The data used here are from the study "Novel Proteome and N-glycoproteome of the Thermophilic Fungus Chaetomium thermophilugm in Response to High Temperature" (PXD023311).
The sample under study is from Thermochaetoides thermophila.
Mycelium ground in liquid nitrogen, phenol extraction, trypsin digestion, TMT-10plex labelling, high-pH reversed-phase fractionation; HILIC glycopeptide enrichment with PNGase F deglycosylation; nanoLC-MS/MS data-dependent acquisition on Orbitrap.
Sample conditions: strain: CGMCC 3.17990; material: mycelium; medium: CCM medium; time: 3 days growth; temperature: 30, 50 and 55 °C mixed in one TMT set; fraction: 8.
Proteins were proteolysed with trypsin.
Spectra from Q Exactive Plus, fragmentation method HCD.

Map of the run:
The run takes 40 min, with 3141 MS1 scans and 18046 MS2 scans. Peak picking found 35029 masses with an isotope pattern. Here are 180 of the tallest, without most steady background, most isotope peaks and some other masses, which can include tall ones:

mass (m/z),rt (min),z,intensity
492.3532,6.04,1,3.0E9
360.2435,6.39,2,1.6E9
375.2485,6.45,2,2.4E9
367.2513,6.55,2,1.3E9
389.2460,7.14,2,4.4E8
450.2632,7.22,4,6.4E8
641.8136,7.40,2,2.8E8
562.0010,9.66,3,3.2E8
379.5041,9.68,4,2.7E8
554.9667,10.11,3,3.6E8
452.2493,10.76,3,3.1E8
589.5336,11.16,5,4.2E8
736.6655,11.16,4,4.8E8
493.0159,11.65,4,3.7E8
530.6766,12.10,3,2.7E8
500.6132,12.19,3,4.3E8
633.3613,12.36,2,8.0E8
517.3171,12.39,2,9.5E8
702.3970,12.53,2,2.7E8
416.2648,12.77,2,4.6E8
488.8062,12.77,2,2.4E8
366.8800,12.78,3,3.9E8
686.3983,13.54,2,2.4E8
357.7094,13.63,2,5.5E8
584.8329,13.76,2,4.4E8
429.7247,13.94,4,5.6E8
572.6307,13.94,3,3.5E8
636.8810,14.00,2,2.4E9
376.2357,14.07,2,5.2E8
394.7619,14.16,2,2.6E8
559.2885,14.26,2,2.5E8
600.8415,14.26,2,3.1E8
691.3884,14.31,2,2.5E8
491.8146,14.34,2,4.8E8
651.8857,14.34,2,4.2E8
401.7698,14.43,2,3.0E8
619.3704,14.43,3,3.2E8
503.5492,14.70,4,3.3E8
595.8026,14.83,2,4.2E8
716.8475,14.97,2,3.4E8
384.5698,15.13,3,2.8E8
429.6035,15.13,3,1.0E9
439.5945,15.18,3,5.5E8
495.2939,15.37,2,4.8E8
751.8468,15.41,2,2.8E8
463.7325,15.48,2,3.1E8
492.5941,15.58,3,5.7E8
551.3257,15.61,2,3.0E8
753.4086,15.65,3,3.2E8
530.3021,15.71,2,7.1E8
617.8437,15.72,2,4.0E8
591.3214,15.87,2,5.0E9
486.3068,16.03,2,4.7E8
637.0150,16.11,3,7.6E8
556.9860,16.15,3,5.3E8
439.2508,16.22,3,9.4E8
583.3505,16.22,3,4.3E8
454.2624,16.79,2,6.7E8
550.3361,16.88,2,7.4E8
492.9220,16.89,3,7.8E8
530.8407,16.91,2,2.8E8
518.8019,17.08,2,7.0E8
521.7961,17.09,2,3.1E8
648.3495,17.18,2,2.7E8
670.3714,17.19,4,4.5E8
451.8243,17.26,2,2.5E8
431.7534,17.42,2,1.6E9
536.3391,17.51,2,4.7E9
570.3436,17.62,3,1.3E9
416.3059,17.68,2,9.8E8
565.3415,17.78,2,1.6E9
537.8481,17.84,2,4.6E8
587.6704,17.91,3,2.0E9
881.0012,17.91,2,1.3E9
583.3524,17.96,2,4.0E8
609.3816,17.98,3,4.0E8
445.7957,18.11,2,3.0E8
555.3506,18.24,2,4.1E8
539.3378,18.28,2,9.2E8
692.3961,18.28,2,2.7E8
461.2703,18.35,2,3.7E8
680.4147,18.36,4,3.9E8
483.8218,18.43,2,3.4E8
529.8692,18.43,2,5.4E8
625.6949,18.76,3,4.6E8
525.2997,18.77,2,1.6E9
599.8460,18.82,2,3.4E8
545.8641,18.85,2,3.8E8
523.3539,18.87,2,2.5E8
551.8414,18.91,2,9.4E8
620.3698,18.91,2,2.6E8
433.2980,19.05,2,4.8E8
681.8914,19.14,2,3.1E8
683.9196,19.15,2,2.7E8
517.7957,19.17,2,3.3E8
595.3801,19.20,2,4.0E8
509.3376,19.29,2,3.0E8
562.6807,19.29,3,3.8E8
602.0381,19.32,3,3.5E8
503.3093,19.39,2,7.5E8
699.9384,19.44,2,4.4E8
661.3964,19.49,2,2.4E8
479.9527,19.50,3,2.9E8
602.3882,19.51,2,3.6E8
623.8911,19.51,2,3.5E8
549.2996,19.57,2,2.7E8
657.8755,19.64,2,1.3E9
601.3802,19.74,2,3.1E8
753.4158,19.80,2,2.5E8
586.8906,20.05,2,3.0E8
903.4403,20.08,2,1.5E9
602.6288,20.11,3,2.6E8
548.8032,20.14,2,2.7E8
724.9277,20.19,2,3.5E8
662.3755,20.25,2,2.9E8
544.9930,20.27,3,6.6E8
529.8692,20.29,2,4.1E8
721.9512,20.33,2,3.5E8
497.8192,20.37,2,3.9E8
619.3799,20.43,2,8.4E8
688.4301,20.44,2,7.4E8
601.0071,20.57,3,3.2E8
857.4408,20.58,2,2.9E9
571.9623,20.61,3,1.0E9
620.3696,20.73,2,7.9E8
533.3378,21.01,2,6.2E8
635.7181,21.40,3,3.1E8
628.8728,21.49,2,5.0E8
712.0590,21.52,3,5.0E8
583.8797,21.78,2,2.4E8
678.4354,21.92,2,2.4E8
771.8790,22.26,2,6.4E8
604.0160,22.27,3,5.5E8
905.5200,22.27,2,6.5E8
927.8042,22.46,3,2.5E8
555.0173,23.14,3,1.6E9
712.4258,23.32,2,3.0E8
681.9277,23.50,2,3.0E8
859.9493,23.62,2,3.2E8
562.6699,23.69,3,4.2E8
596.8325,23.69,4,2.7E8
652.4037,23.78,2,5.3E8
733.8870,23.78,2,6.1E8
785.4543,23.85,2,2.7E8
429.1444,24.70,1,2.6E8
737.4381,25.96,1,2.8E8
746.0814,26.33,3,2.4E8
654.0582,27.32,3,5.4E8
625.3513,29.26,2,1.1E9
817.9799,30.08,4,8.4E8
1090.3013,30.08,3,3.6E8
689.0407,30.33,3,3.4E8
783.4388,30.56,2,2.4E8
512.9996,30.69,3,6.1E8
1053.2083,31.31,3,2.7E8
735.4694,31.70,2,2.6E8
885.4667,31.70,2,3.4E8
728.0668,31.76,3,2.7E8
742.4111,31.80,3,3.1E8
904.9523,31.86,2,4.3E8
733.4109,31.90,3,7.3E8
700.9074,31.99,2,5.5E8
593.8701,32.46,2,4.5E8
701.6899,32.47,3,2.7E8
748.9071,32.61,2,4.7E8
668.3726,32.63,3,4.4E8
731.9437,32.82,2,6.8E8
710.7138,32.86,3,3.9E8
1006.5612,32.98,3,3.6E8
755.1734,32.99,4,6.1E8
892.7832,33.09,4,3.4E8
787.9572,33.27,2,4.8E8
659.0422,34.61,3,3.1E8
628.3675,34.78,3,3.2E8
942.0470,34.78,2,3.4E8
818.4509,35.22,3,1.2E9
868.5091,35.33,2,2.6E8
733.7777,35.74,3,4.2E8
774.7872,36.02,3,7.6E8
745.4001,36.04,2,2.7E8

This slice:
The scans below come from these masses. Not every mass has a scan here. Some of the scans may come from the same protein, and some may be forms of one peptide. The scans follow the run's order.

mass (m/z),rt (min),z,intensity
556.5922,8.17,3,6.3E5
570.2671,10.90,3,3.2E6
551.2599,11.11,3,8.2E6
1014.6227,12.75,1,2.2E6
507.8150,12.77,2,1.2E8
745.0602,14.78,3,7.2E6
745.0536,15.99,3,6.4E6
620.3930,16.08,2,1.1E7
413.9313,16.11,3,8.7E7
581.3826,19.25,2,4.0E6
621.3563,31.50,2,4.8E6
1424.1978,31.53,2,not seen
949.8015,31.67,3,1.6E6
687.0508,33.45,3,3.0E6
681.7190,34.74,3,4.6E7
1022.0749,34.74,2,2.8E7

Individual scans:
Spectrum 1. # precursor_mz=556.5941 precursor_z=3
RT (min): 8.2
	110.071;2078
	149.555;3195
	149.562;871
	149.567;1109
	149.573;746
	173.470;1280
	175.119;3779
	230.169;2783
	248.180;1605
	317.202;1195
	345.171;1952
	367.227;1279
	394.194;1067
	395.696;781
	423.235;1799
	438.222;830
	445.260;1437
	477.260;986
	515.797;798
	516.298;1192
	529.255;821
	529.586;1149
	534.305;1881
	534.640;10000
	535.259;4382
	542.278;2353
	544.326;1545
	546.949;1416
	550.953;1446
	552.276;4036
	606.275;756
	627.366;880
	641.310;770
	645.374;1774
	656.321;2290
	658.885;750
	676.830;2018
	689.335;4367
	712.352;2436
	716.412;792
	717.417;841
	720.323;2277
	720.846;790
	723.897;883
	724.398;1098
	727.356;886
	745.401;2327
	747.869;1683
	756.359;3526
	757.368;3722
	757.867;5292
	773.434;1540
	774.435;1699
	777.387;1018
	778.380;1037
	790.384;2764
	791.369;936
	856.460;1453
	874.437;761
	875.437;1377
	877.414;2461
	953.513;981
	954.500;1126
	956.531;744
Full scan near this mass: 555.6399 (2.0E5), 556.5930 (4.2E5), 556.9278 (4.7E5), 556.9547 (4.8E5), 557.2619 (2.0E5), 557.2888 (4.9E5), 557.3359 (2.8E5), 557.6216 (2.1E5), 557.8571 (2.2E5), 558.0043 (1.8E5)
Match: (+229.16)-DM(+15.99)GGNASTHEFTR
Confidence: almost certain
Source protein: Isocitrate dehydrogenase [NAD] subunit 1, mitochondrial (CTHT_0055800, G0SC38, Chaetomium thermophilum)
Fragment ions:
- 110.071: imm(H)
- 175.119: y1
- 230.169: tag ion
- 317.202: a1
- 345.171: y5++
- 395.696: y6++
- 423.235: y3
- 535.259: p-CH4SO+++
- 542.278: b4-CH4SO
- 552.276: y4
- 606.275: b4
- 656.321: b5-CH4SO
- 689.335: y5
- 720.323: b5
- 727.356: b6-CH4SO
- 790.384: y6
- 877.414: y7

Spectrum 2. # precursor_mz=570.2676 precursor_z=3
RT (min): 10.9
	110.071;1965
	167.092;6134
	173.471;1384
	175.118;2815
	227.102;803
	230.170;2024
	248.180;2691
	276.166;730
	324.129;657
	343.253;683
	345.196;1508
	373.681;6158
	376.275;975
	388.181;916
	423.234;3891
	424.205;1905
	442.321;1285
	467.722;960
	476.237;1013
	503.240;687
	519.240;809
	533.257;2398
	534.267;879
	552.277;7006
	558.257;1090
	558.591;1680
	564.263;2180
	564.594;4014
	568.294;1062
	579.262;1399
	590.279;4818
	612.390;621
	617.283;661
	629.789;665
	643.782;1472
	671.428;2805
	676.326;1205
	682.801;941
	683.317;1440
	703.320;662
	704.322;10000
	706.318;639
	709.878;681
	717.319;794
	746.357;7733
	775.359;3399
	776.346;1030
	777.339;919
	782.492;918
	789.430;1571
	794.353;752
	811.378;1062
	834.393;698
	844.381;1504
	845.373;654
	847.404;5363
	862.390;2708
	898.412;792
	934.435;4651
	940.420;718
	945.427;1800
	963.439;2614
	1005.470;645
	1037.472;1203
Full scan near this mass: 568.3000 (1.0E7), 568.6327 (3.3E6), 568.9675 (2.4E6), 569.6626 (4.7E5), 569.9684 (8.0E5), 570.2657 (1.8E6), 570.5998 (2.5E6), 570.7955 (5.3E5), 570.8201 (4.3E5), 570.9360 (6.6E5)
Relative to scan 1, the neutral mass is about 41.02 Da heavier. The peaks in common include that scan's y1, y3 and y4.
Match: (+229.16)-DMGGNASTH(+57.02)EFTR
Confidence: highly likely
Source protein: Isocitrate dehydrogenase [NAD] subunit 1, mitochondrial (CTHT_0055800, G0SC38, Chaetomium thermophilum)
Fragment ions:
- 110.071: imm(H)
- 175.118: y1
- 230.170: tag ion
- 276.166: y2
- 324.129: int. H(+57.02)E
- 345.196: b1
- 373.681: y5++
- 423.234: y3
- 424.205: y6++
- 467.722: y7++
- 476.237: b2
- 503.240: y8++
- 533.257: b3
- 534.267: y4-H2O
- 552.277: y4
- 564.263: p-H2O+++
- 564.594: p-NH3+++
- 579.262: b9++
- 590.279: b4
- 617.283: y11++
- 643.782: b10++
- 676.326: a5
- 682.801: y12++
- 704.322: b5
- 717.319: b11++
- 746.357: y5
- 775.359: b6
- 834.393: a7
- 844.381: b7-H2O
- 847.404: y6
- 862.390: b7
- 934.435: y7
- 945.427: b8-H2O
- 963.439: b8
- 1005.470: y8

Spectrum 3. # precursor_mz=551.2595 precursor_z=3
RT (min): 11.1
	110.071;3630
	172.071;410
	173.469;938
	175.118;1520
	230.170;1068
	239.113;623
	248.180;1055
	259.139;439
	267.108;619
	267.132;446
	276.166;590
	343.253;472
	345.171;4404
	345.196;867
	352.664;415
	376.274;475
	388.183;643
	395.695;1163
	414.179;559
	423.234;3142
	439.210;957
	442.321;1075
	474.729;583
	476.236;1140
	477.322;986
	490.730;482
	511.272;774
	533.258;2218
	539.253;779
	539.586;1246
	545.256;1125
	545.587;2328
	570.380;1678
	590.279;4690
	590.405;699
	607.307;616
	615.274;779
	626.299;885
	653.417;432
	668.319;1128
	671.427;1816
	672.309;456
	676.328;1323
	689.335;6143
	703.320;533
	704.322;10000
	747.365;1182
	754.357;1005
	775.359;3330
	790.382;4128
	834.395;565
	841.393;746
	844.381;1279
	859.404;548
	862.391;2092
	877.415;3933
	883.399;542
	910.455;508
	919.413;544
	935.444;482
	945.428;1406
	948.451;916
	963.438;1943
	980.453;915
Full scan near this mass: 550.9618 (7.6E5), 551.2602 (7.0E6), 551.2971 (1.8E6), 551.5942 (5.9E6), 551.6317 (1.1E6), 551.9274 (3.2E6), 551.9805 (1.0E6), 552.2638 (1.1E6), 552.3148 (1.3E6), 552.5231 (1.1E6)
Compared with scan 2, the neutral mass is about 57.02 Da lighter. The peaks in common include that scan's b4, b5, b6, b7, b8, y1, y2 and y3. Moved by the same mass, divided by the ion's charge: scan 2's b10++ to 615.274, y5 to 689.335, y5++ to 345.171, y6 to 790.382, y6++ to 395.695.
Match: (+229.16)-DMGGNASTHEFTR
Confidence: almost certain
Source protein: Isocitrate dehydrogenase [NAD] subunit 1, mitochondrial (CTHT_0055800, G0SC38, Chaetomium thermophilum)
Fragment ions:
- 110.071: imm(H)
- 172.071: int. GN
- 175.118: y1
- 230.170: tag ion
- 239.113: int. TH
- 259.139: y2-NH3
- 267.108: int. HE
- 276.166: y2
- 345.171: y5++
- 345.196: b1
- 395.695: y6++
- 414.179: int. HEF
- 423.234: y3
- 439.210: y7++
- 474.729: y8++
- 476.236: b2
- 533.258: b3
- 545.256: p-H2O+++
- 545.587: p-NH3+++
- 590.279: b4
- 615.274: b10++
- 672.309: y5-NH3
- 676.328: a5
- 689.335: y5
- 704.322: b5
- 747.365: a6
- 775.359: b6
- 790.382: y6
- 834.395: a7
- 844.381: b7-H2O
- 859.404: y7-H2O
- 862.391: b7
- 877.415: y7
- 935.444: a8
- 945.428: b8-H2O
- 948.451: y8
- 963.438: b8

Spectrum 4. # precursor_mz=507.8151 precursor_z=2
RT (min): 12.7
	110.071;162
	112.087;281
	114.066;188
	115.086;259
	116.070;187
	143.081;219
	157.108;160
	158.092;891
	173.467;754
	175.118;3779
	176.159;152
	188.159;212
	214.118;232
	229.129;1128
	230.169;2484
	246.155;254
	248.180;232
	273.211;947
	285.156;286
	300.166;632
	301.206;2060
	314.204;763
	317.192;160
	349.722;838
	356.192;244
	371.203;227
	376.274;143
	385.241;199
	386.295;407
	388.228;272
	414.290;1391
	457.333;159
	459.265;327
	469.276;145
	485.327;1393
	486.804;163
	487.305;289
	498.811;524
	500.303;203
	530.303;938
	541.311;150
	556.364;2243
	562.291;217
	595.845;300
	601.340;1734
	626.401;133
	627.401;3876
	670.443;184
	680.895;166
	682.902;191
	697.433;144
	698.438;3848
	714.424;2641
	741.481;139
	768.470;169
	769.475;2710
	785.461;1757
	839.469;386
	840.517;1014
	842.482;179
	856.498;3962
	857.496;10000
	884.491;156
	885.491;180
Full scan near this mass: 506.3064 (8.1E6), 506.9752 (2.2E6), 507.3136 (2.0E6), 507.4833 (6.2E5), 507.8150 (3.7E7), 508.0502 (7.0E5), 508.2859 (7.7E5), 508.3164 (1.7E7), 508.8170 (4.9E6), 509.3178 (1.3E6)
Match: (+229.16)-ALAAAAAAR
Confidence: almost certain
Source protein: Sorting nexin-3 (CTHT_0011560, G0S0X3, Chaetomium thermophilum)
Fragment ions:
- 112.087: imm(R-NH3)
- 115.086: int. AA-CO
- 143.081: int. AA
- 157.108: y1-H2O
- 158.092: y1-NH3
- 175.118: y1
- 214.118: int. AAA
- 229.129: y2-NH3
- 230.169: tag ion
- 246.155: y2
- 273.211: a1
- 285.156: int. AAAA
- 300.166: y3-NH3
- 301.206: b1
- 317.192: y3
- 371.203: y4-NH3
- 386.295: a2
- 388.228: y4
- 414.290: b2
- 457.333: a3
- 459.265: y5
- 485.327: b3
- 498.811: p-H2O++
- 530.303: y6
- 556.364: b4
- 601.340: y7
- 627.401: b5
- 670.443: a6
- 698.438: b6
- 714.424: y8
- 741.481: a7
- 769.475: b7
- 840.517: b8

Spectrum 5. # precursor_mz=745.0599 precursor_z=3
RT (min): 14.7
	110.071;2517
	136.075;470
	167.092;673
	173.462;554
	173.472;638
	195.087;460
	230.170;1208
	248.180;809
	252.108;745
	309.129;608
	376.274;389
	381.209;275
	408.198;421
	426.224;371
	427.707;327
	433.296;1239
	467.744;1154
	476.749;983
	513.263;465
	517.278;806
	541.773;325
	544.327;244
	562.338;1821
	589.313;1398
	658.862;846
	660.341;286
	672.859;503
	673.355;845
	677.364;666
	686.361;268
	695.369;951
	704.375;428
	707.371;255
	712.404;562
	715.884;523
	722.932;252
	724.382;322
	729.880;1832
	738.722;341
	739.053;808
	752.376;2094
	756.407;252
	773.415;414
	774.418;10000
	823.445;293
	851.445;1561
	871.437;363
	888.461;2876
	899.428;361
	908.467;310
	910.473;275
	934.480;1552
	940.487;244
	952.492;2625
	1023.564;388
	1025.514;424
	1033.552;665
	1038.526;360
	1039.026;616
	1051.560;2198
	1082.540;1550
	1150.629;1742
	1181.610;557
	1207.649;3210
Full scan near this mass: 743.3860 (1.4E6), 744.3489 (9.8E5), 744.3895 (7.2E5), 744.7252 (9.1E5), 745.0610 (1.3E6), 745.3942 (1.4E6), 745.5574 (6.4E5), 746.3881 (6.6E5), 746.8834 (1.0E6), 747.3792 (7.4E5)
Match: (+229.16)-TSGNYVTVVGHNPDEGK(+229.16) picked at isotope +1
Confidence: almost certain
Source protein: 60S ribosomal protein L2-like protein (CTHT_0023090, G0S4P8, Chaetomium thermophilum)
Fragment ions:
- 110.071: imm(H)
- 136.075: imm(Y)
- 167.092: int. GH-CO
- 195.087: int. GH
- 230.170: tag ion
- 252.108: int. HN
- 309.129: int. GHN
- 376.274: y1
- 408.198: int. VGHN
- 433.296: y2
- 513.263: y7++
- 541.773: y8++
- 544.327: y3-H2O
- 562.338: y3
- 589.313: b4
- 660.341: y4-NH3
- 672.859: b11++
- 673.355: b11++ 13C
- 677.364: y4
- 724.382: a5
- 729.880: b12++
- 738.722: p-H2O+++
- 739.053: p-NH3+++
- 752.376: b5
- 756.407: y5-H2O
- 774.418: y5
- 823.445: a6
- 851.445: b6
- 871.437: y6-NH3
- 888.461: y6
- 934.480: b7-H2O
- 952.492: b7
- 1023.564: a8
- 1025.514: y7
- 1033.552: b8-H2O
- 1051.560: b8
- 1082.540: y8
- 1150.629: b9
- 1181.610: y9
- 1207.649: b10

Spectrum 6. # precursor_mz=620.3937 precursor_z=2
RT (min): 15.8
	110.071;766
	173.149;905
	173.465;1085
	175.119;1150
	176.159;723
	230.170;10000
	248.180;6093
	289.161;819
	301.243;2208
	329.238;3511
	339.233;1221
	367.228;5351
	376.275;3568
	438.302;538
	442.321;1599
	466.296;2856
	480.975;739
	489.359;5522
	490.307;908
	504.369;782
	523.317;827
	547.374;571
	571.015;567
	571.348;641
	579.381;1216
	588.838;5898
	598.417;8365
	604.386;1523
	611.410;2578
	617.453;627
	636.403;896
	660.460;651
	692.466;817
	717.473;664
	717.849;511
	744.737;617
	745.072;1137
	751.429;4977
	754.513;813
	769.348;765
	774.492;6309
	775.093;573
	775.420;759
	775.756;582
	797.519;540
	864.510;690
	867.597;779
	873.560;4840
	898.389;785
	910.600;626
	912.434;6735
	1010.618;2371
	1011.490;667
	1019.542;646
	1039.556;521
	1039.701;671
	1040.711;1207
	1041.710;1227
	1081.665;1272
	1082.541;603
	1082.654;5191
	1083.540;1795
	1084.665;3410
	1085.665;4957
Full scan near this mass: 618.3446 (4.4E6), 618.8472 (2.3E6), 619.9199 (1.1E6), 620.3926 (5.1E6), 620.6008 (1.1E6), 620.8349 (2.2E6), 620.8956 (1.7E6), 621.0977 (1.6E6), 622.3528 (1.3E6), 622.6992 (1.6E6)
Match: (+229.16)-HVGLDIK(+229.16)
Confidence: almost certain
Source protein: Isocitrate dehydrogenase [NAD] subunit 1, mitochondrial (CTHT_0055800, G0SC38, Chaetomium thermophilum)
Fragment ions:
- 110.071: imm(H)
- 230.170: tag ion
- 339.233: a1
- 367.228: b1
- 376.275: y1
- 438.302: a2
- 466.296: b2
- 489.359: y2
- 523.317: b3
- 604.386: y3
- 636.403: b4
- 717.473: y4
- 751.429: b5
- 774.492: y5
- 864.510: b6
- 873.560: y6

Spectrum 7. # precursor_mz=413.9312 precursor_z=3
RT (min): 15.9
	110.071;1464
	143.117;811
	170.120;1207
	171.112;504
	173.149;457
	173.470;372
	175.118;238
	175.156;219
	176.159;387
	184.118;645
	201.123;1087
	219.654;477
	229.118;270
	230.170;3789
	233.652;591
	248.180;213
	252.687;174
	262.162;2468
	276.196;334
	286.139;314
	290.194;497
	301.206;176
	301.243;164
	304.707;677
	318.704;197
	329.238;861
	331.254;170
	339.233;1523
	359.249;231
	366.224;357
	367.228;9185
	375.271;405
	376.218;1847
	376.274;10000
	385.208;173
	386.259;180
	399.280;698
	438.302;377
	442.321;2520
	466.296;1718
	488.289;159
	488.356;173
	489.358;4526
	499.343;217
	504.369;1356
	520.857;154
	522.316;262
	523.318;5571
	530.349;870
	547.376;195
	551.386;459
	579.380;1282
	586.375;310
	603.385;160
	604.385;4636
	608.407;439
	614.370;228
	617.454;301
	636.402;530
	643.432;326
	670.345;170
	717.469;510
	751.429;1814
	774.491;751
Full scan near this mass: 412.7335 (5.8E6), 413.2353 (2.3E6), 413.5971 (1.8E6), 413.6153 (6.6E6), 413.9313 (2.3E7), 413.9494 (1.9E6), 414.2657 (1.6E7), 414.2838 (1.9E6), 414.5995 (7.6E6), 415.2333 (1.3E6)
Same neutral mass as scan 6, at another charge and at about the same time. Recurring here: that scan's b3, b4, b5, y1, y2, y3, y4 and y5.
Match: (+229.16)-HVGLDIK(+229.16)
Confidence: almost certain
Source protein: Isocitrate dehydrogenase [NAD] subunit 1, mitochondrial (CTHT_0055800, G0SC38, Chaetomium thermophilum)
Fragment ions:
- 110.071: imm(H)
- 143.117: int. GL-CO
- 171.112: int. GL
- 184.118: b1++
- 201.123: int. LD-CO
- 229.118: int. LD
- 230.170: tag ion
- 233.652: b2++
- 262.162: b3++
- 286.139: int. GLD
- 318.704: b4++
- 339.233: a1
- 359.249: y1-NH3
- 367.228: b1
- 376.218: b5++
- 376.274: y1
- 385.208: int. VGLD
- 438.302: a2
- 466.296: b2
- 489.358: y2
- 523.318: b3
- 586.375: y3-H2O
- 604.385: y3
- 608.407: a4
- 636.402: b4
- 717.469: y4
- 751.429: b5
- 774.491: y5

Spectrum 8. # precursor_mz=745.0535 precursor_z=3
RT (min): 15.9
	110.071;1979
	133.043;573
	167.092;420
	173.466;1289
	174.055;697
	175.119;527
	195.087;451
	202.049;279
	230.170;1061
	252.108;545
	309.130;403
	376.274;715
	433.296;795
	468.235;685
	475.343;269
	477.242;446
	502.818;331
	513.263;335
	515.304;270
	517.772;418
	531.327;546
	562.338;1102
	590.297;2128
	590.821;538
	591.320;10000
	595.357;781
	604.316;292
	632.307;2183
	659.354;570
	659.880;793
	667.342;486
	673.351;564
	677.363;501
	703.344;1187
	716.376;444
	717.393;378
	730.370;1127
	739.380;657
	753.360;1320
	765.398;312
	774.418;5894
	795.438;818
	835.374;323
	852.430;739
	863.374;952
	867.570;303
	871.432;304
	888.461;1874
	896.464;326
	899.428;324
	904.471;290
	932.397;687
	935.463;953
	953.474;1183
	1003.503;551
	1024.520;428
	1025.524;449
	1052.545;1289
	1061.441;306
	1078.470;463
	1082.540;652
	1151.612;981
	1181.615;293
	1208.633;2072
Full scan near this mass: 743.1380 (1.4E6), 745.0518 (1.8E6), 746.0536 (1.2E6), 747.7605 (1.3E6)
Match: (+229.16)-TSGN(+0.98)YVTVVGHNPDEGK(+229.16)
Confidence: highly likely
Source protein: 60S ribosomal protein L2-like protein (CTHT_0023090, G0S4P8, Chaetomium thermophilum)
Fragment ions:
- 110.071: imm(H)
- 167.092: int. GH-CO
- 195.087: int. GH
- 230.170: tag ion
- 252.108: int. HN
- 309.130: int. GHN
- 376.274: y1
- 433.296: y2
- 513.263: y7++
- 562.338: y3
- 590.297: b4
- 659.354: y4-H2O
- 673.351: b11++
- 677.363: y4
- 730.370: b12++
- 739.380: p-NH3+++
- 753.360: b5
- 774.418: y5
- 852.430: b6
- 871.432: y6-NH3
- 888.461: y6
- 935.463: b7-H2O
- 953.474: b7
- 1025.524: y7
- 1052.545: b8
- 1082.540: y8
- 1151.612: b9
- 1181.615: y9
- 1208.633: b10

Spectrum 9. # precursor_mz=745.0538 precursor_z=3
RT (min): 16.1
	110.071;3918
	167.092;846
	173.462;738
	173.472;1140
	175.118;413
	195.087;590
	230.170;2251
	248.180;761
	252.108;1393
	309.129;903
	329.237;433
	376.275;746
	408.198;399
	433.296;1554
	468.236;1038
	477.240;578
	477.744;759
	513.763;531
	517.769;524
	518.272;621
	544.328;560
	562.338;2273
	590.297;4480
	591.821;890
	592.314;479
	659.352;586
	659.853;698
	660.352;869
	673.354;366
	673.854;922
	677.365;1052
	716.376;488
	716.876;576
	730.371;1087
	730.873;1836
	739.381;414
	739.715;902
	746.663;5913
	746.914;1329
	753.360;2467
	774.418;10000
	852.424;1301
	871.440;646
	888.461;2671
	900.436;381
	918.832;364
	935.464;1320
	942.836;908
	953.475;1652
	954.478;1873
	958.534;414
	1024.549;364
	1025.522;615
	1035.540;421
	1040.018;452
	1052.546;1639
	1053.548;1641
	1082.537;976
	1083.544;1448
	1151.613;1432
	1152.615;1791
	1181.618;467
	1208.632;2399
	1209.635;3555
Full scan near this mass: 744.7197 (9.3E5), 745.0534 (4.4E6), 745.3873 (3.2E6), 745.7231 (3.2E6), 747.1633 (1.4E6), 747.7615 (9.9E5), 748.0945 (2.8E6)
Same precursor as scan 8 and at about the same time. Recurring here: scan 8's y2, y3, y4, y5, y6, y7, y8 and y9.
Match: (+229.16)-TSGN(+0.98)YVTVVGHNPDEGK(+229.16)
Confidence: highly likely
Source protein: 60S ribosomal protein L2-like protein (CTHT_0023090, G0S4P8, Chaetomium thermophilum)
Fragment ions:
- 110.071: imm(H)
- 167.092: int. GH-CO
- 195.087: int. GH
- 230.170: tag ion
- 252.108: int. HN
- 309.129: int. GHN
- 376.275: y1
- 408.198: int. VGHN
- 433.296: y2
- 544.328: y3-H2O
- 562.338: y3
- 590.297: b4
- 659.352: y4-H2O
- 673.354: b11++
- 677.365: y4
- 730.371: b12++
- 730.873: b12++ 13C
- 739.381: p-NH3+++
- 739.715: p-NH3+++ 13C
- 753.360: b5
- 774.418: y5
- 852.424: b6
- 871.440: y6-NH3
- 888.461: y6
- 935.464: b7-H2O
- 953.475: b7
- 954.478: b7 13C
- 1024.549: a8
- 1025.522: y7
- 1052.546: b8
- 1053.548: b8 13C
- 1082.537: y8
- 1151.613: b9
- 1152.615: b9 13C
- 1181.618: y9
- 1208.632: b10
- 1209.635: b10 13C

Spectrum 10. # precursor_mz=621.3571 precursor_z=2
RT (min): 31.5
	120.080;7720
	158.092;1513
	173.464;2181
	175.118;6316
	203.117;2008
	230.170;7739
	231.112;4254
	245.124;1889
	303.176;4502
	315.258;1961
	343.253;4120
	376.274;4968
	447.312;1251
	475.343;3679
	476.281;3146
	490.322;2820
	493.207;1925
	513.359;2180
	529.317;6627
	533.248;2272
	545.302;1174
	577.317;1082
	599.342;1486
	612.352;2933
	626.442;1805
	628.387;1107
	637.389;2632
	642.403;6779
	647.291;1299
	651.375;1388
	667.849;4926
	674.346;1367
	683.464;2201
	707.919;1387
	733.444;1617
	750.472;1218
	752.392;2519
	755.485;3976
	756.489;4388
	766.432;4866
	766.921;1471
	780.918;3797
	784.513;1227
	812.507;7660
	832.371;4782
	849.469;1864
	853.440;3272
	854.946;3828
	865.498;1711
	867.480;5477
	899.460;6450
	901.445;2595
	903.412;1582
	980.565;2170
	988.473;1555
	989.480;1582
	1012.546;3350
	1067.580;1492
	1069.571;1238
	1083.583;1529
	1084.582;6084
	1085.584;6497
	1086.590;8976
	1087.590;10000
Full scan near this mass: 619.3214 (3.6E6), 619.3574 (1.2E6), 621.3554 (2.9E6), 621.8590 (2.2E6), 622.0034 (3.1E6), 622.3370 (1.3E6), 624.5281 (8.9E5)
Match: (+229.16)-LFFETLSR
Confidence: almost certain
Source protein: Putative F-box protein (CTHT_0061580, G0SFC7, Chaetomium thermophilum)
Fragment ions:
- 120.080: imm(F)
- 158.092: y1-NH3
- 175.118: y1
- 230.170: tag ion
- 245.124: y2-NH3
- 315.258: a1
- 343.253: b1
- 476.281: y4
- 490.322: b2
- 612.352: p-H2O++
- 637.389: b3
- 752.392: y6
- 766.432: b4
- 849.469: b5-H2O
- 867.480: b5
- 899.460: y7
- 980.565: b6

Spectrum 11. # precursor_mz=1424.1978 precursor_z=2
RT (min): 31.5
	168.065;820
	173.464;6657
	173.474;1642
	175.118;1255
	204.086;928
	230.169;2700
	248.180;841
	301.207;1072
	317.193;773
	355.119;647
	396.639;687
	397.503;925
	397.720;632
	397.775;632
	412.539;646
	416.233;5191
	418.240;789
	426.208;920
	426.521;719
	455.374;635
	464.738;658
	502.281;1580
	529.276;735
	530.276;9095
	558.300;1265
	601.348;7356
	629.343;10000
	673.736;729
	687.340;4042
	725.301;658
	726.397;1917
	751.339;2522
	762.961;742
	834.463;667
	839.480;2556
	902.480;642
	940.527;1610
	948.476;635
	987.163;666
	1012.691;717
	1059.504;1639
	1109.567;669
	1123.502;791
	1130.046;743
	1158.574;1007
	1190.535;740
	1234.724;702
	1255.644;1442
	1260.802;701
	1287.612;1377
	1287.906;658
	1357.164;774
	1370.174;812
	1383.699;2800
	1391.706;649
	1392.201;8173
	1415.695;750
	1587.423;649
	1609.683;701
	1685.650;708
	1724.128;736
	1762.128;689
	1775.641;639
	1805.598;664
Match: (+229.16)-ADNVPITWEQIEVSGLDEGM(+15.99)TAAR
Confidence: almost certain
Source protein: Isocitrate dehydrogenase [NAD] subunit 1, mitochondrial (CTHT_0055800, G0SC38, Chaetomium thermophilum)
Fragment ions:
- 175.118: y1
- 230.169: tag ion
- 301.207: b1
- 317.193: y3
- 416.233: b2
- 418.240: y4
- 502.281: a3
- 530.276: b3
- 558.300: y6-CH4SO
- 601.348: a4
- 629.343: b4
- 687.340: y7-CH4SO
- 726.397: b5
- 751.339: y7
- 839.480: b6
- 940.527: b7
- 1059.504: y11-CH4SO
- 1123.502: y11
- 1158.574: y12-CH4SO
- 1255.644: b9
- 1287.612: y13-CH4SO
- 1383.699: b10
- 1392.201: p-CH4SO++
- 1415.695: p-NH3++

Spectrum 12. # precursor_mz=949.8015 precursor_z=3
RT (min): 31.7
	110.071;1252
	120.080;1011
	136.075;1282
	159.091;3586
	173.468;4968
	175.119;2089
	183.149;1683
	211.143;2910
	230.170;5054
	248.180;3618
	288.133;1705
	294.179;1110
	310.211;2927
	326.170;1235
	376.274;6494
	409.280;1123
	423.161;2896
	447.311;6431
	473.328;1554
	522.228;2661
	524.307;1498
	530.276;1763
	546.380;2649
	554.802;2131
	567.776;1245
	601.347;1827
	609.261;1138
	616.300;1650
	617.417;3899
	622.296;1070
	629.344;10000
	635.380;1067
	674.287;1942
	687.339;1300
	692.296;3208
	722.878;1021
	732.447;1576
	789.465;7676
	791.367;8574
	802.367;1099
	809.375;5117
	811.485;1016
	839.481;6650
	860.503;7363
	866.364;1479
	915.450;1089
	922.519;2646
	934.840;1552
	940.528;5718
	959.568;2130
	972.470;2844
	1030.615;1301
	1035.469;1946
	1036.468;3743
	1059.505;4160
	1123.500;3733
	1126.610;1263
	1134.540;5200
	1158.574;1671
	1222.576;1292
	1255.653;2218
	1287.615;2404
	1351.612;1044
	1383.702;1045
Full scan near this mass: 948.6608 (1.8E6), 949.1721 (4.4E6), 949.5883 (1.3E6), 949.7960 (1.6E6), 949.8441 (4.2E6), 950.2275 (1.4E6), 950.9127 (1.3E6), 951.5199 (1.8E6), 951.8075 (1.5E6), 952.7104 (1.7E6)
The same neutral mass as scan 11, in a different charge state and at about the same time. Recurring here: that scan's b3, b4, b6, b7, b9, b10, y1 and y11.
Match: (+229.16)-ADNVPITWEQIEVSGLDEGM(+15.99)TAAR
Confidence: almost certain
Source protein: Isocitrate dehydrogenase [NAD] subunit 1, mitochondrial (CTHT_0055800, G0SC38, Chaetomium thermophilum)
Fragment ions:
- 159.091: imm(W)
- 175.119: y1
- 230.170: tag ion
- 310.211: int. VPI
- 530.276: b3
- 601.347: a4
- 622.296: y6
- 629.344: b4
- 687.339: y7-CH4SO
- 802.367: y8-CH4SO
- 811.485: a6
- 839.481: b6
- 866.364: y8
- 915.450: y9-CH4SO
- 922.519: b7-H2O
- 940.528: b7
- 972.470: y10-CH4SO
- 1036.468: y10
- 1059.505: y11-CH4SO
- 1123.500: y11
- 1126.610: b8
- 1158.574: y12-CH4SO
- 1222.576: y12
- 1255.653: b9
- 1287.615: y13-CH4SO
- 1351.612: y13
- 1383.702: b10

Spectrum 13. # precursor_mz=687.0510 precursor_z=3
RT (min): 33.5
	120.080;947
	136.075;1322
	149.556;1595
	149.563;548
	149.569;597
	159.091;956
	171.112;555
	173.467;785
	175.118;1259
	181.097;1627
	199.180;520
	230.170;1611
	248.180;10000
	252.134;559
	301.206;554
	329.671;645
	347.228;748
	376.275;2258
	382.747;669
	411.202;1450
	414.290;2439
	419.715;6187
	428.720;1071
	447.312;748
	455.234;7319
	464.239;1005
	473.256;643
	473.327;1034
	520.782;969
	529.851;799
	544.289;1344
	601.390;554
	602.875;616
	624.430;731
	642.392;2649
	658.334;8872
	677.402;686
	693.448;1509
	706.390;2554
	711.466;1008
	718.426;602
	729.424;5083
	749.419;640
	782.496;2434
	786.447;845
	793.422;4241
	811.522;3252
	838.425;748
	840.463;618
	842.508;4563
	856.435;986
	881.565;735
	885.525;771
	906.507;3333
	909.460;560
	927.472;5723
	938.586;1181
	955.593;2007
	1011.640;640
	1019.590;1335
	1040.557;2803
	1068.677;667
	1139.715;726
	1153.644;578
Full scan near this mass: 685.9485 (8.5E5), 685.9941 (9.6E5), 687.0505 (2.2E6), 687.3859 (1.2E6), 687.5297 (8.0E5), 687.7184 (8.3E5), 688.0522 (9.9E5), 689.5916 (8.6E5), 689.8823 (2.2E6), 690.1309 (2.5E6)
Match: (+229.16)-DQANPTALLLSGTM(+15.99)LLR
Confidence: almost certain
Source protein: Isocitrate dehydrogenase [NAD] subunit 1, mitochondrial (CTHT_0055800, G0SC38, Chaetomium thermophilum)
Fragment ions:
- 175.118: y1
- 230.170: tag ion
- 473.256: b2
- 544.289: b3
- 642.392: y6-CH4SO
- 658.334: b4
- 706.390: y6
- 729.424: y7-CH4SO
- 749.419: y14-H2O++
- 793.422: y7
- 838.425: b6-H2O
- 842.508: y8-CH4SO
- 856.435: b6
- 906.507: y8
- 909.460: b7-H2O
- 927.472: b7
- 955.593: y9-CH4SO
- 1019.590: y9
- 1040.557: b8
- 1068.677: y10-CH4SO
- 1139.715: y11-CH4SO
- 1153.644: b9

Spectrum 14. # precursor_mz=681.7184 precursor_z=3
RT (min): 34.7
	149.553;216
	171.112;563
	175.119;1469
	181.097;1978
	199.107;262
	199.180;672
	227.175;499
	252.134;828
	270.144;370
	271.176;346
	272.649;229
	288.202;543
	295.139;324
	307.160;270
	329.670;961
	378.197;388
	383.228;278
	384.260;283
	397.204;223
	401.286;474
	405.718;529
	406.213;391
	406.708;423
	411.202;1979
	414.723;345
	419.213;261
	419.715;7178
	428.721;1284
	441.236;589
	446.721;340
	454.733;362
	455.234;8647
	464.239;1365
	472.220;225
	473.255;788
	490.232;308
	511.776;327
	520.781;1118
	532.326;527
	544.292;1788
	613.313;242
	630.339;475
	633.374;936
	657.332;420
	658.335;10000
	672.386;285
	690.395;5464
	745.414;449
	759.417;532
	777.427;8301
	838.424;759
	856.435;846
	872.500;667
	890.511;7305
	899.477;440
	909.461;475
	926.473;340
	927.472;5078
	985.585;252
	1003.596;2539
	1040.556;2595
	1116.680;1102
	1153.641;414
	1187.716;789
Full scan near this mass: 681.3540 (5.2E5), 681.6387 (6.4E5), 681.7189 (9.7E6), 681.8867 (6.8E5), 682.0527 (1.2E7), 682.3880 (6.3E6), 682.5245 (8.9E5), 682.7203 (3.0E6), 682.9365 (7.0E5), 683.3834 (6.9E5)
Compared with scan 13, this peptide measures about 16.00 Da lighter. Recurring here: scan 13's b2, b3, b4, b6, b7, b8, b9 and y1. Moved by the same mass: scan 13's y6 to 690.395, y7 to 777.427, y8 to 890.511, y9 to 1003.596.
Match: (+229.16)-DQANPTALLLSGTMLLR
Confidence: almost certain
Source protein: Isocitrate dehydrogenase [NAD] subunit 1, mitochondrial (CTHT_0055800, G0SC38, Chaetomium thermophilum)
Fragment ions:
- 171.112: int. PT-CO
- 175.119: y1
- 181.097: int. PT-H2O
- 199.107: int. PT
- 199.180: int. LL-CO
- 227.175: int. LL
- 252.134: int. PTA-H2O
- 270.144: int. PTA
- 271.176: y2-NH3
- 288.202: y2
- 383.228: int. PTAL
- 384.260: y3-NH3
- 401.286: y3
- 473.255: b2
- 532.326: y4
- 544.292: b3
- 630.339: a4
- 633.374: y5
- 658.335: b4
- 672.386: y6-H2O
- 690.395: y6
- 759.417: y7-H2O
- 777.427: y7
- 838.424: b6-H2O
- 856.435: b6
- 872.500: y8-H2O
- 890.511: y8
- 899.477: a7
- 909.461: b7-H2O
- 927.472: b7
- 985.585: y9-H2O
- 1003.596: y9
- 1040.556: b8
- 1116.680: y10
- 1153.641: b9
- 1187.716: y11

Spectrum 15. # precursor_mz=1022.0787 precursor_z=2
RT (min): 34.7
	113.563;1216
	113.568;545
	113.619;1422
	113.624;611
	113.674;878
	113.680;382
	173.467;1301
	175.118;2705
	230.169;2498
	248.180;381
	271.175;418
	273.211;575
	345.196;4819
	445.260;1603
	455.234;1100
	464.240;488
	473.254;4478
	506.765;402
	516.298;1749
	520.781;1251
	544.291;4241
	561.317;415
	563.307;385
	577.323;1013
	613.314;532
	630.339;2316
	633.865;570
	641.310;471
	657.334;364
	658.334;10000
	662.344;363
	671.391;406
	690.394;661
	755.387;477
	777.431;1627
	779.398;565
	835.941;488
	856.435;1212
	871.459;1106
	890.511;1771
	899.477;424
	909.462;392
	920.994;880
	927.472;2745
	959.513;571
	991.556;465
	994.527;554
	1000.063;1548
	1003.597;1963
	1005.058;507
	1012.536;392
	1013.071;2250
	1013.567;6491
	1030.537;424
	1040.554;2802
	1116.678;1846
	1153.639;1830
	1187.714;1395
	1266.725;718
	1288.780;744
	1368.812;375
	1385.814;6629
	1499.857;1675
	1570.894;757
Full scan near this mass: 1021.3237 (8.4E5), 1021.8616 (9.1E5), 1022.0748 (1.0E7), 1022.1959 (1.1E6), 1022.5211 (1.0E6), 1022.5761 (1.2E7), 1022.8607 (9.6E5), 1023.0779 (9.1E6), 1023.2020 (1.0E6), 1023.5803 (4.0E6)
The same neutral mass as scan 14, at another charge and at about the same time. The peaks in common include that scan's b9, y1, y6, y7, y8, y9, y10 and y11.
Match: (+229.16)-DQANPTALLLSGTMLLR
Confidence: almost certain
Source protein: Isocitrate dehydrogenase [NAD] subunit 1, mitochondrial (CTHT_0055800, G0SC38, Chaetomium thermophilum)
Fragment ions:
- 175.118: y1
- 230.169: tag ion
- 271.175: y2-NH3
- 345.196: b1
- 445.260: a2
- 473.254: b2
- 516.298: a3
- 544.291: b3
- 630.339: a4
- 641.310: b4-NH3
- 658.334: b4
- 690.394: y6
- 755.387: b5
- 777.431: y7
- 856.435: b6
- 890.511: y8
- 899.477: a7
- 909.462: b7-H2O
- 927.472: b7
- 1003.597: y9
- 1013.071: p-H2O++
- 1013.567: p-NH3++
- 1040.554: b8
- 1116.678: y10
- 1153.639: b9
- 1187.714: y11
- 1266.725: b10
- 1385.814: y13
- 1499.857: y14
- 1570.894: y15

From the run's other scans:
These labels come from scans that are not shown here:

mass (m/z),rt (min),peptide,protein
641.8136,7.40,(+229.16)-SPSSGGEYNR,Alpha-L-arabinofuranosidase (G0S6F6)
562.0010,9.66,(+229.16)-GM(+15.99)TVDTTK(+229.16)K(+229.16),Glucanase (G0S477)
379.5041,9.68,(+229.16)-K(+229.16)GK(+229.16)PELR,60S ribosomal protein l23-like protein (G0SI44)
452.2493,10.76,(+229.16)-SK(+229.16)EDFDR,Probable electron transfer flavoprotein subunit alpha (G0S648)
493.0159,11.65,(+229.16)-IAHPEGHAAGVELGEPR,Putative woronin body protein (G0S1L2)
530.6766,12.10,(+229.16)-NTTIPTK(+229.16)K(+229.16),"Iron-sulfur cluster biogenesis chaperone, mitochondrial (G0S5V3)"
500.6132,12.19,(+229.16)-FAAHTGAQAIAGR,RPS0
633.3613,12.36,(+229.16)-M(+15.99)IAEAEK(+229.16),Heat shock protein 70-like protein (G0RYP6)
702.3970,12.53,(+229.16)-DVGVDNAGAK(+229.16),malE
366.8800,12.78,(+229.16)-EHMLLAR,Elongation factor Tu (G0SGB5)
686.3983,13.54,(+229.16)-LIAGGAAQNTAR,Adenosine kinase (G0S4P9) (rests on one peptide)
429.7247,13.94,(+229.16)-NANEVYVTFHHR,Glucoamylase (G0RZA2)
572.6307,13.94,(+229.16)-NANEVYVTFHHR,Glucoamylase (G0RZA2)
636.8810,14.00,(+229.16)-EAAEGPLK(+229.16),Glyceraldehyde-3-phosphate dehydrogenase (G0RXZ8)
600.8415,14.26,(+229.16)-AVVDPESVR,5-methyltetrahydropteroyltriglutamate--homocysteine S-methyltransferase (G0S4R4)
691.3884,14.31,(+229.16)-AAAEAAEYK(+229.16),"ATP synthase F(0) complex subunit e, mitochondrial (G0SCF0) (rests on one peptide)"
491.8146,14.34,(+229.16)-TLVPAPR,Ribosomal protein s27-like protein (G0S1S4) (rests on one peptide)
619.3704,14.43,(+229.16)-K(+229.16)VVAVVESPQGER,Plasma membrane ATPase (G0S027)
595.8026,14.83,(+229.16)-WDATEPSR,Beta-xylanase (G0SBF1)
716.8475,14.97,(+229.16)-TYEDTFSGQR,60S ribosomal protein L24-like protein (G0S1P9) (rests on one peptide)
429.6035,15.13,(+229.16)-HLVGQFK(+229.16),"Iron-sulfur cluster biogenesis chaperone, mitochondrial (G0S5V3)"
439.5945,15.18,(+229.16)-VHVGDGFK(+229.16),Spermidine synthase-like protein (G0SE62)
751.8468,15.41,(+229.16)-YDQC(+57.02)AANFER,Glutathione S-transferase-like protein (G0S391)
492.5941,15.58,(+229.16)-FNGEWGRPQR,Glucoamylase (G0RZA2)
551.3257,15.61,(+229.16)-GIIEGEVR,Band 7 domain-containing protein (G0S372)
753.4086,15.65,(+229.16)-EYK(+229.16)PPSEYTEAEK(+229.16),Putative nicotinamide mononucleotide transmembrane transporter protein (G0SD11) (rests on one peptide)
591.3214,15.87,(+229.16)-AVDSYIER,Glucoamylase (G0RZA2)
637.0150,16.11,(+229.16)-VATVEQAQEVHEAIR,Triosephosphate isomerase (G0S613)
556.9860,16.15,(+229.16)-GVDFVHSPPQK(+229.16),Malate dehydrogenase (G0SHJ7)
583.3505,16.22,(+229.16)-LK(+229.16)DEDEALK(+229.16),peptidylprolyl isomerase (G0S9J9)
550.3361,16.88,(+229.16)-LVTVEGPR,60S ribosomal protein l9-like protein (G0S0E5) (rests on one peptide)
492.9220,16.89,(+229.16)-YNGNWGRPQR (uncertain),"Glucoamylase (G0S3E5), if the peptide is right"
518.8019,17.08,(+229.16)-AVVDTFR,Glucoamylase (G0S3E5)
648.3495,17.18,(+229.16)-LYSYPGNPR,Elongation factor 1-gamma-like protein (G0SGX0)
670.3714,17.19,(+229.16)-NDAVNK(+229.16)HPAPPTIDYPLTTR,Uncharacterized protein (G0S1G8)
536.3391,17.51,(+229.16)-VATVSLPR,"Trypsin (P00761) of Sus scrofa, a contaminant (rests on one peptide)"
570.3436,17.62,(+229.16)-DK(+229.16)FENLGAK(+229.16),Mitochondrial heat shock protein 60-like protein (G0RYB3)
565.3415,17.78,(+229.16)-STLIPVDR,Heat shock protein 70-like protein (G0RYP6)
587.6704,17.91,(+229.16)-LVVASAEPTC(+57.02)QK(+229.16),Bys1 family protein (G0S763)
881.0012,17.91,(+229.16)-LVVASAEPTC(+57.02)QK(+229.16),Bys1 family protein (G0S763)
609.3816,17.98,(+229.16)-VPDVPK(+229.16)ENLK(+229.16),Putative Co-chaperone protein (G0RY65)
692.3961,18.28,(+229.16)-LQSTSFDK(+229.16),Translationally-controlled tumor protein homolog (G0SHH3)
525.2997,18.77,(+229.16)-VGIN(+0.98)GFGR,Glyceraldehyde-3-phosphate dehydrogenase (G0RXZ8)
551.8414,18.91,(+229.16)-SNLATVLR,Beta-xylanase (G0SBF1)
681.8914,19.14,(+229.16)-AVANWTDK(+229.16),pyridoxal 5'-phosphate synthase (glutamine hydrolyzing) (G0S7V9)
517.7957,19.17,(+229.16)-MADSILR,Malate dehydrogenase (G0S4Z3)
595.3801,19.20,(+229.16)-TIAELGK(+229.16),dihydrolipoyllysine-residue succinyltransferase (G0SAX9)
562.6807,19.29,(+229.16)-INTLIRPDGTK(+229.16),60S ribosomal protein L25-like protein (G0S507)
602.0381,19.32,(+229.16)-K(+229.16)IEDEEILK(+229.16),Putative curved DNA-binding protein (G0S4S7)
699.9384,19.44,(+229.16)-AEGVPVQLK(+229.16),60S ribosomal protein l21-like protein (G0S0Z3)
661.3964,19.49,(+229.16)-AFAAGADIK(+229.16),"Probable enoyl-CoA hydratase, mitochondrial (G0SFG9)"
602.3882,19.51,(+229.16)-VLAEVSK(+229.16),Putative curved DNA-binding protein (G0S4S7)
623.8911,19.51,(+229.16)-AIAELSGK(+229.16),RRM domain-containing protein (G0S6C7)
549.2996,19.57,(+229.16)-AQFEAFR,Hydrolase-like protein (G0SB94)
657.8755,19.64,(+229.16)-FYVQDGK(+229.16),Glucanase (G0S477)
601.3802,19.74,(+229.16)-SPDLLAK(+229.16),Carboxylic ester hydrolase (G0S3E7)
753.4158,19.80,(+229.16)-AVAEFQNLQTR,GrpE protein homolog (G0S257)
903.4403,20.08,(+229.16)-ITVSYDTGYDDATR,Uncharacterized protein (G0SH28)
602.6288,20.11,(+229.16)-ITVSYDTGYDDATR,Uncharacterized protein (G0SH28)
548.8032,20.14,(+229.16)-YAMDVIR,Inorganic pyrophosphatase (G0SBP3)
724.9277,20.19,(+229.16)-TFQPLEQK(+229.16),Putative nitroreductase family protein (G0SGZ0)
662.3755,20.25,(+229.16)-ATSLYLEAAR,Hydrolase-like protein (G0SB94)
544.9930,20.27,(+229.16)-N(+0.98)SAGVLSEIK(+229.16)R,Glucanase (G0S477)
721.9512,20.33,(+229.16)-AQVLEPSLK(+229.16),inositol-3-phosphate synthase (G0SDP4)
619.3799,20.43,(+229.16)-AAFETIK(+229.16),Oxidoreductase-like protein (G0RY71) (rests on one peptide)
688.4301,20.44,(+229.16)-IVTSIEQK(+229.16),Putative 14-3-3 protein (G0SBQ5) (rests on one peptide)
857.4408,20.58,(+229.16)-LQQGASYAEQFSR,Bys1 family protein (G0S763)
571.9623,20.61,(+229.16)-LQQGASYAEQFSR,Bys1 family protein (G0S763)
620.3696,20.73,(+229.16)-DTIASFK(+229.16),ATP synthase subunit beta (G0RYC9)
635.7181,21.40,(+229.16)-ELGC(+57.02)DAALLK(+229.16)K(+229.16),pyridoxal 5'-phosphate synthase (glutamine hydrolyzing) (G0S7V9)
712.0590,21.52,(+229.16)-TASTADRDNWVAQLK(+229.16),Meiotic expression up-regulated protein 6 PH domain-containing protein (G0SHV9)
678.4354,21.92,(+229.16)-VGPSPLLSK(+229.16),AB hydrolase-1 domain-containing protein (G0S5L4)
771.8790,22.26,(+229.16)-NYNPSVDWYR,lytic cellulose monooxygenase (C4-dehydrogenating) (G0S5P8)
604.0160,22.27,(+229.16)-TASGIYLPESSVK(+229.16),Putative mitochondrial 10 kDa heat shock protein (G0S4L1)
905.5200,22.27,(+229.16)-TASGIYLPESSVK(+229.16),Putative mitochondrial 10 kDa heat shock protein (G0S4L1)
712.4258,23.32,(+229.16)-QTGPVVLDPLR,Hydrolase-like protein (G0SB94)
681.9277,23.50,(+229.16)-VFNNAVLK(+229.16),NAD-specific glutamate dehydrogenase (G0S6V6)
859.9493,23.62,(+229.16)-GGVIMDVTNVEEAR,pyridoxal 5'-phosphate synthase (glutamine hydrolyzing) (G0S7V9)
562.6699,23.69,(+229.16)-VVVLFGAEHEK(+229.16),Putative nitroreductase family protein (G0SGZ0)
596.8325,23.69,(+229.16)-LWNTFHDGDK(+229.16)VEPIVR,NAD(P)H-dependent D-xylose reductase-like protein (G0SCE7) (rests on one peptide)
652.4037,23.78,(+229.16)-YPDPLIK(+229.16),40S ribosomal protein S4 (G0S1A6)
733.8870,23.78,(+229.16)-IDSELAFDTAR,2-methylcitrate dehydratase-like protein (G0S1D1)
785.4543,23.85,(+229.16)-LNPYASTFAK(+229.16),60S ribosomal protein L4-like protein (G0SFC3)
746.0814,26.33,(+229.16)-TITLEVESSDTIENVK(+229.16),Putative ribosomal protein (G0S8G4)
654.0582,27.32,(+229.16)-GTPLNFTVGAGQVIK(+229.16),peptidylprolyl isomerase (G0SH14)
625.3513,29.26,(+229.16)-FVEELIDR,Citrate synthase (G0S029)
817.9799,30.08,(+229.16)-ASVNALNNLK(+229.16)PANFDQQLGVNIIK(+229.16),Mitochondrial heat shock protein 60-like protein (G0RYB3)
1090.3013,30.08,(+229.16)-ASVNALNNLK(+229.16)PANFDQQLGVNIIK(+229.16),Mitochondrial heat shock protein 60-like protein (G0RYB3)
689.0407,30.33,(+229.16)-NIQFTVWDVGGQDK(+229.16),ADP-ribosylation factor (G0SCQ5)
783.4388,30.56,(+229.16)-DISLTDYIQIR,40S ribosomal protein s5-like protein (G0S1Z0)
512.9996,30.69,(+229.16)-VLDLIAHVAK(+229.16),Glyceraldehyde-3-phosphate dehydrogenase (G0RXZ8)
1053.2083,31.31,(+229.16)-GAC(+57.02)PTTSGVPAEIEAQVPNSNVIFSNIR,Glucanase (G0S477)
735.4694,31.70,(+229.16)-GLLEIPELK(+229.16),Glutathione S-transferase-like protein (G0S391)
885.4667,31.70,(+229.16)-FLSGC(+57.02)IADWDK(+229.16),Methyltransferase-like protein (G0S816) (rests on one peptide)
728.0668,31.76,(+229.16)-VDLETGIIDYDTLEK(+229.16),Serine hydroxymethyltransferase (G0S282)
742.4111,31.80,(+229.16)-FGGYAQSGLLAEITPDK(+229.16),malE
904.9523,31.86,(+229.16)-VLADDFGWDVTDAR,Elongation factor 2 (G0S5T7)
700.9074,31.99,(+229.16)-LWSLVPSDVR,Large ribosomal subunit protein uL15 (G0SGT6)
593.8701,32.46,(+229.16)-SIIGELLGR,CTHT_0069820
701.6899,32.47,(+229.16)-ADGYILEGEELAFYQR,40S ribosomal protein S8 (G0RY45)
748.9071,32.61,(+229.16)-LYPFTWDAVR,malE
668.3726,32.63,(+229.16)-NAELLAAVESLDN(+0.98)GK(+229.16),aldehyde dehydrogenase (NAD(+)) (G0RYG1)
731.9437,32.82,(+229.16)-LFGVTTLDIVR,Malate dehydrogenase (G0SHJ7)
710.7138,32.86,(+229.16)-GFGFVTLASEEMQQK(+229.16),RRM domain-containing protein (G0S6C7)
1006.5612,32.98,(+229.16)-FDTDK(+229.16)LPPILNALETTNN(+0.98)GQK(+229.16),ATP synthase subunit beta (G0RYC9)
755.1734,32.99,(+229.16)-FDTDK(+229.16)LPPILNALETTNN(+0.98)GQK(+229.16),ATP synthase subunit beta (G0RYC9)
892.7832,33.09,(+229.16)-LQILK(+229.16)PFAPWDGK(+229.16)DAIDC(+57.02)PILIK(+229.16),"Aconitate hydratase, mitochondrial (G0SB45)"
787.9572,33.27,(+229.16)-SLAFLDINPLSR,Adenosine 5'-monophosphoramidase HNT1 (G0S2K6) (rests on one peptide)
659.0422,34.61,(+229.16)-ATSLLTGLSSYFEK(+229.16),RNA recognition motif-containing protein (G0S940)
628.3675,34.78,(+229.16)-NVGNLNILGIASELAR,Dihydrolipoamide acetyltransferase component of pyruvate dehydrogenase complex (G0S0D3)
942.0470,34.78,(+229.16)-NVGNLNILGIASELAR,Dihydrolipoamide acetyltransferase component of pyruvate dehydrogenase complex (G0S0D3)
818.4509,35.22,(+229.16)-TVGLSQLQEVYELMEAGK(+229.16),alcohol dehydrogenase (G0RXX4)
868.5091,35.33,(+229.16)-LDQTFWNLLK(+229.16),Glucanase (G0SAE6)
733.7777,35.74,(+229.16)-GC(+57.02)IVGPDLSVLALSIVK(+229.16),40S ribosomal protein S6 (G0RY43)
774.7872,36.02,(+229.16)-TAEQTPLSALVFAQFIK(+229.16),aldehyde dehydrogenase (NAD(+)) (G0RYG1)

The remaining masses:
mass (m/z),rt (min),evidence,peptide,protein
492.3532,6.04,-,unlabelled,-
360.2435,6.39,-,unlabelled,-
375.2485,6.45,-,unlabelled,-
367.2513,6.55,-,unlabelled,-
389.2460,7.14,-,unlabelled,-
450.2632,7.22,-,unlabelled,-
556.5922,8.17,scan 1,(+229.16)-DM(+15.99)GGNASTHEFTR,"Isocitrate dehydrogenase [NAD] subunit 1, mitochondrial (G0SC38)"
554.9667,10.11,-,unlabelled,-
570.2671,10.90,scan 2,(+229.16)-DMGGNASTH(+57.02)EFTR,"Isocitrate dehydrogenase [NAD] subunit 1, mitochondrial (G0SC38)"
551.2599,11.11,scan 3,(+229.16)-DMGGNASTHEFTR,"Isocitrate dehydrogenase [NAD] subunit 1, mitochondrial (G0SC38)"
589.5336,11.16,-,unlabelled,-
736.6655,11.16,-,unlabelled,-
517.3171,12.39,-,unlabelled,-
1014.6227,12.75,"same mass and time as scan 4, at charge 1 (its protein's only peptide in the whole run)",(+229.16)-ALAAAAAAR,Sorting nexin-3 (G0S0X3) (rests on one peptide)
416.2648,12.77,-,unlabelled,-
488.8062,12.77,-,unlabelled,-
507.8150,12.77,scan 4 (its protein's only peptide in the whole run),(+229.16)-ALAAAAAAR,Sorting nexin-3 (G0S0X3) (rests on one peptide)
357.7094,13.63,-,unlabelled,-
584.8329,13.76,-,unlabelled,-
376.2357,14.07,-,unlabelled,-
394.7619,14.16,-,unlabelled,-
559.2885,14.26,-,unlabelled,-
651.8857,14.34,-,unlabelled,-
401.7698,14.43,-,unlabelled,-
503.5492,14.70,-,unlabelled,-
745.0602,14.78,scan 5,(+229.16)-TSGNYVTVVGHNPDEGK(+229.16) picked at isotope +1,60S ribosomal protein L2-like protein (G0S4P8)
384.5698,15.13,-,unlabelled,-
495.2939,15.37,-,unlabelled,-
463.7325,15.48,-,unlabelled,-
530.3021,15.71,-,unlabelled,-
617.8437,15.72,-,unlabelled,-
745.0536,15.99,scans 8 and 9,(+229.16)-TSGN(+0.98)YVTVVGHNPDEGK(+229.16),60S ribosomal protein L2-like protein (G0S4P8)
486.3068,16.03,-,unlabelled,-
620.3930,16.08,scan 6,(+229.16)-HVGLDIK(+229.16),"Isocitrate dehydrogenase [NAD] subunit 1, mitochondrial (G0SC38)"
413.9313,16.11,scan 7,(+229.16)-HVGLDIK(+229.16),"Isocitrate dehydrogenase [NAD] subunit 1, mitochondrial (G0SC38)"
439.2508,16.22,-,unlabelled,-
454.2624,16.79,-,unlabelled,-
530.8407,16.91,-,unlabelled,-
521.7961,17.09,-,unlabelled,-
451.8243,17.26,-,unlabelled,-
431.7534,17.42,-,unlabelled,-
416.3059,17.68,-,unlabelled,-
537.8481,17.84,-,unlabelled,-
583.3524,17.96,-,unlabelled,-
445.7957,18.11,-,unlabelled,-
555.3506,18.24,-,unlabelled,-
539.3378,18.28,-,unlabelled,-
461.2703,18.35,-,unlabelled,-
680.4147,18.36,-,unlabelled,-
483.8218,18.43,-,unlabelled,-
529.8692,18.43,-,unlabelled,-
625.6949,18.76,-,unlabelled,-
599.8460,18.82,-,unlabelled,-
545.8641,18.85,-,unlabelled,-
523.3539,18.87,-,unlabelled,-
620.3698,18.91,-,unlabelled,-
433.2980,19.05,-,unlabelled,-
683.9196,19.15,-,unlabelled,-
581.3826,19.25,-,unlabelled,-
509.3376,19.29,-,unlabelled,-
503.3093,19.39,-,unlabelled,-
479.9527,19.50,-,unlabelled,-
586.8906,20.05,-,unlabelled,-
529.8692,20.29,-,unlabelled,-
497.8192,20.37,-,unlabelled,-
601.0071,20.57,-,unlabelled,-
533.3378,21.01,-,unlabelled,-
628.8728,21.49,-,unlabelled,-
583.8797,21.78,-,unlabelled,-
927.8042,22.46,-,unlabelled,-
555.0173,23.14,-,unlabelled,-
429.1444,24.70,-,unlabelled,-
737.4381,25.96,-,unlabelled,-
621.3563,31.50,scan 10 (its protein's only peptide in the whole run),(+229.16)-LFFETLSR,Putative F-box protein (G0SFC7) (rests on one peptide)
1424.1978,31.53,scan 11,(+229.16)-ADNVPITWEQIEVSGLDEGM(+15.99)TAAR,"Isocitrate dehydrogenase [NAD] subunit 1, mitochondrial (G0SC38)"
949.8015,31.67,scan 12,(+229.16)-ADNVPITWEQIEVSGLDEGM(+15.99)TAAR,"Isocitrate dehydrogenase [NAD] subunit 1, mitochondrial (G0SC38)"
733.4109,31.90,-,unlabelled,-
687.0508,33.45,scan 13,(+229.16)-DQANPTALLLSGTM(+15.99)LLR,"Isocitrate dehydrogenase [NAD] subunit 1, mitochondrial (G0SC38)"
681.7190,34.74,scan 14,(+229.16)-DQANPTALLLSGTMLLR,"Isocitrate dehydrogenase [NAD] subunit 1, mitochondrial (G0SC38)"
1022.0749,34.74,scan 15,(+229.16)-DQANPTALLLSGTMLLR,"Isocitrate dehydrogenase [NAD] subunit 1, mitochondrial (G0SC38)"
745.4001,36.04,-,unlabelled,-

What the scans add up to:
- Scans 1, 2, 3, 6, 7, 11, 12, 13, 14 and 15: 4 peptides of Isocitrate dehydrogenase [NAD] subunit 1, mitochondrial (CTHT_0055800, G0SC38, Chaetomium thermophilum). These scans cover residues 79-102, 318-324, 327-343 and 371-383 of its 393 residues.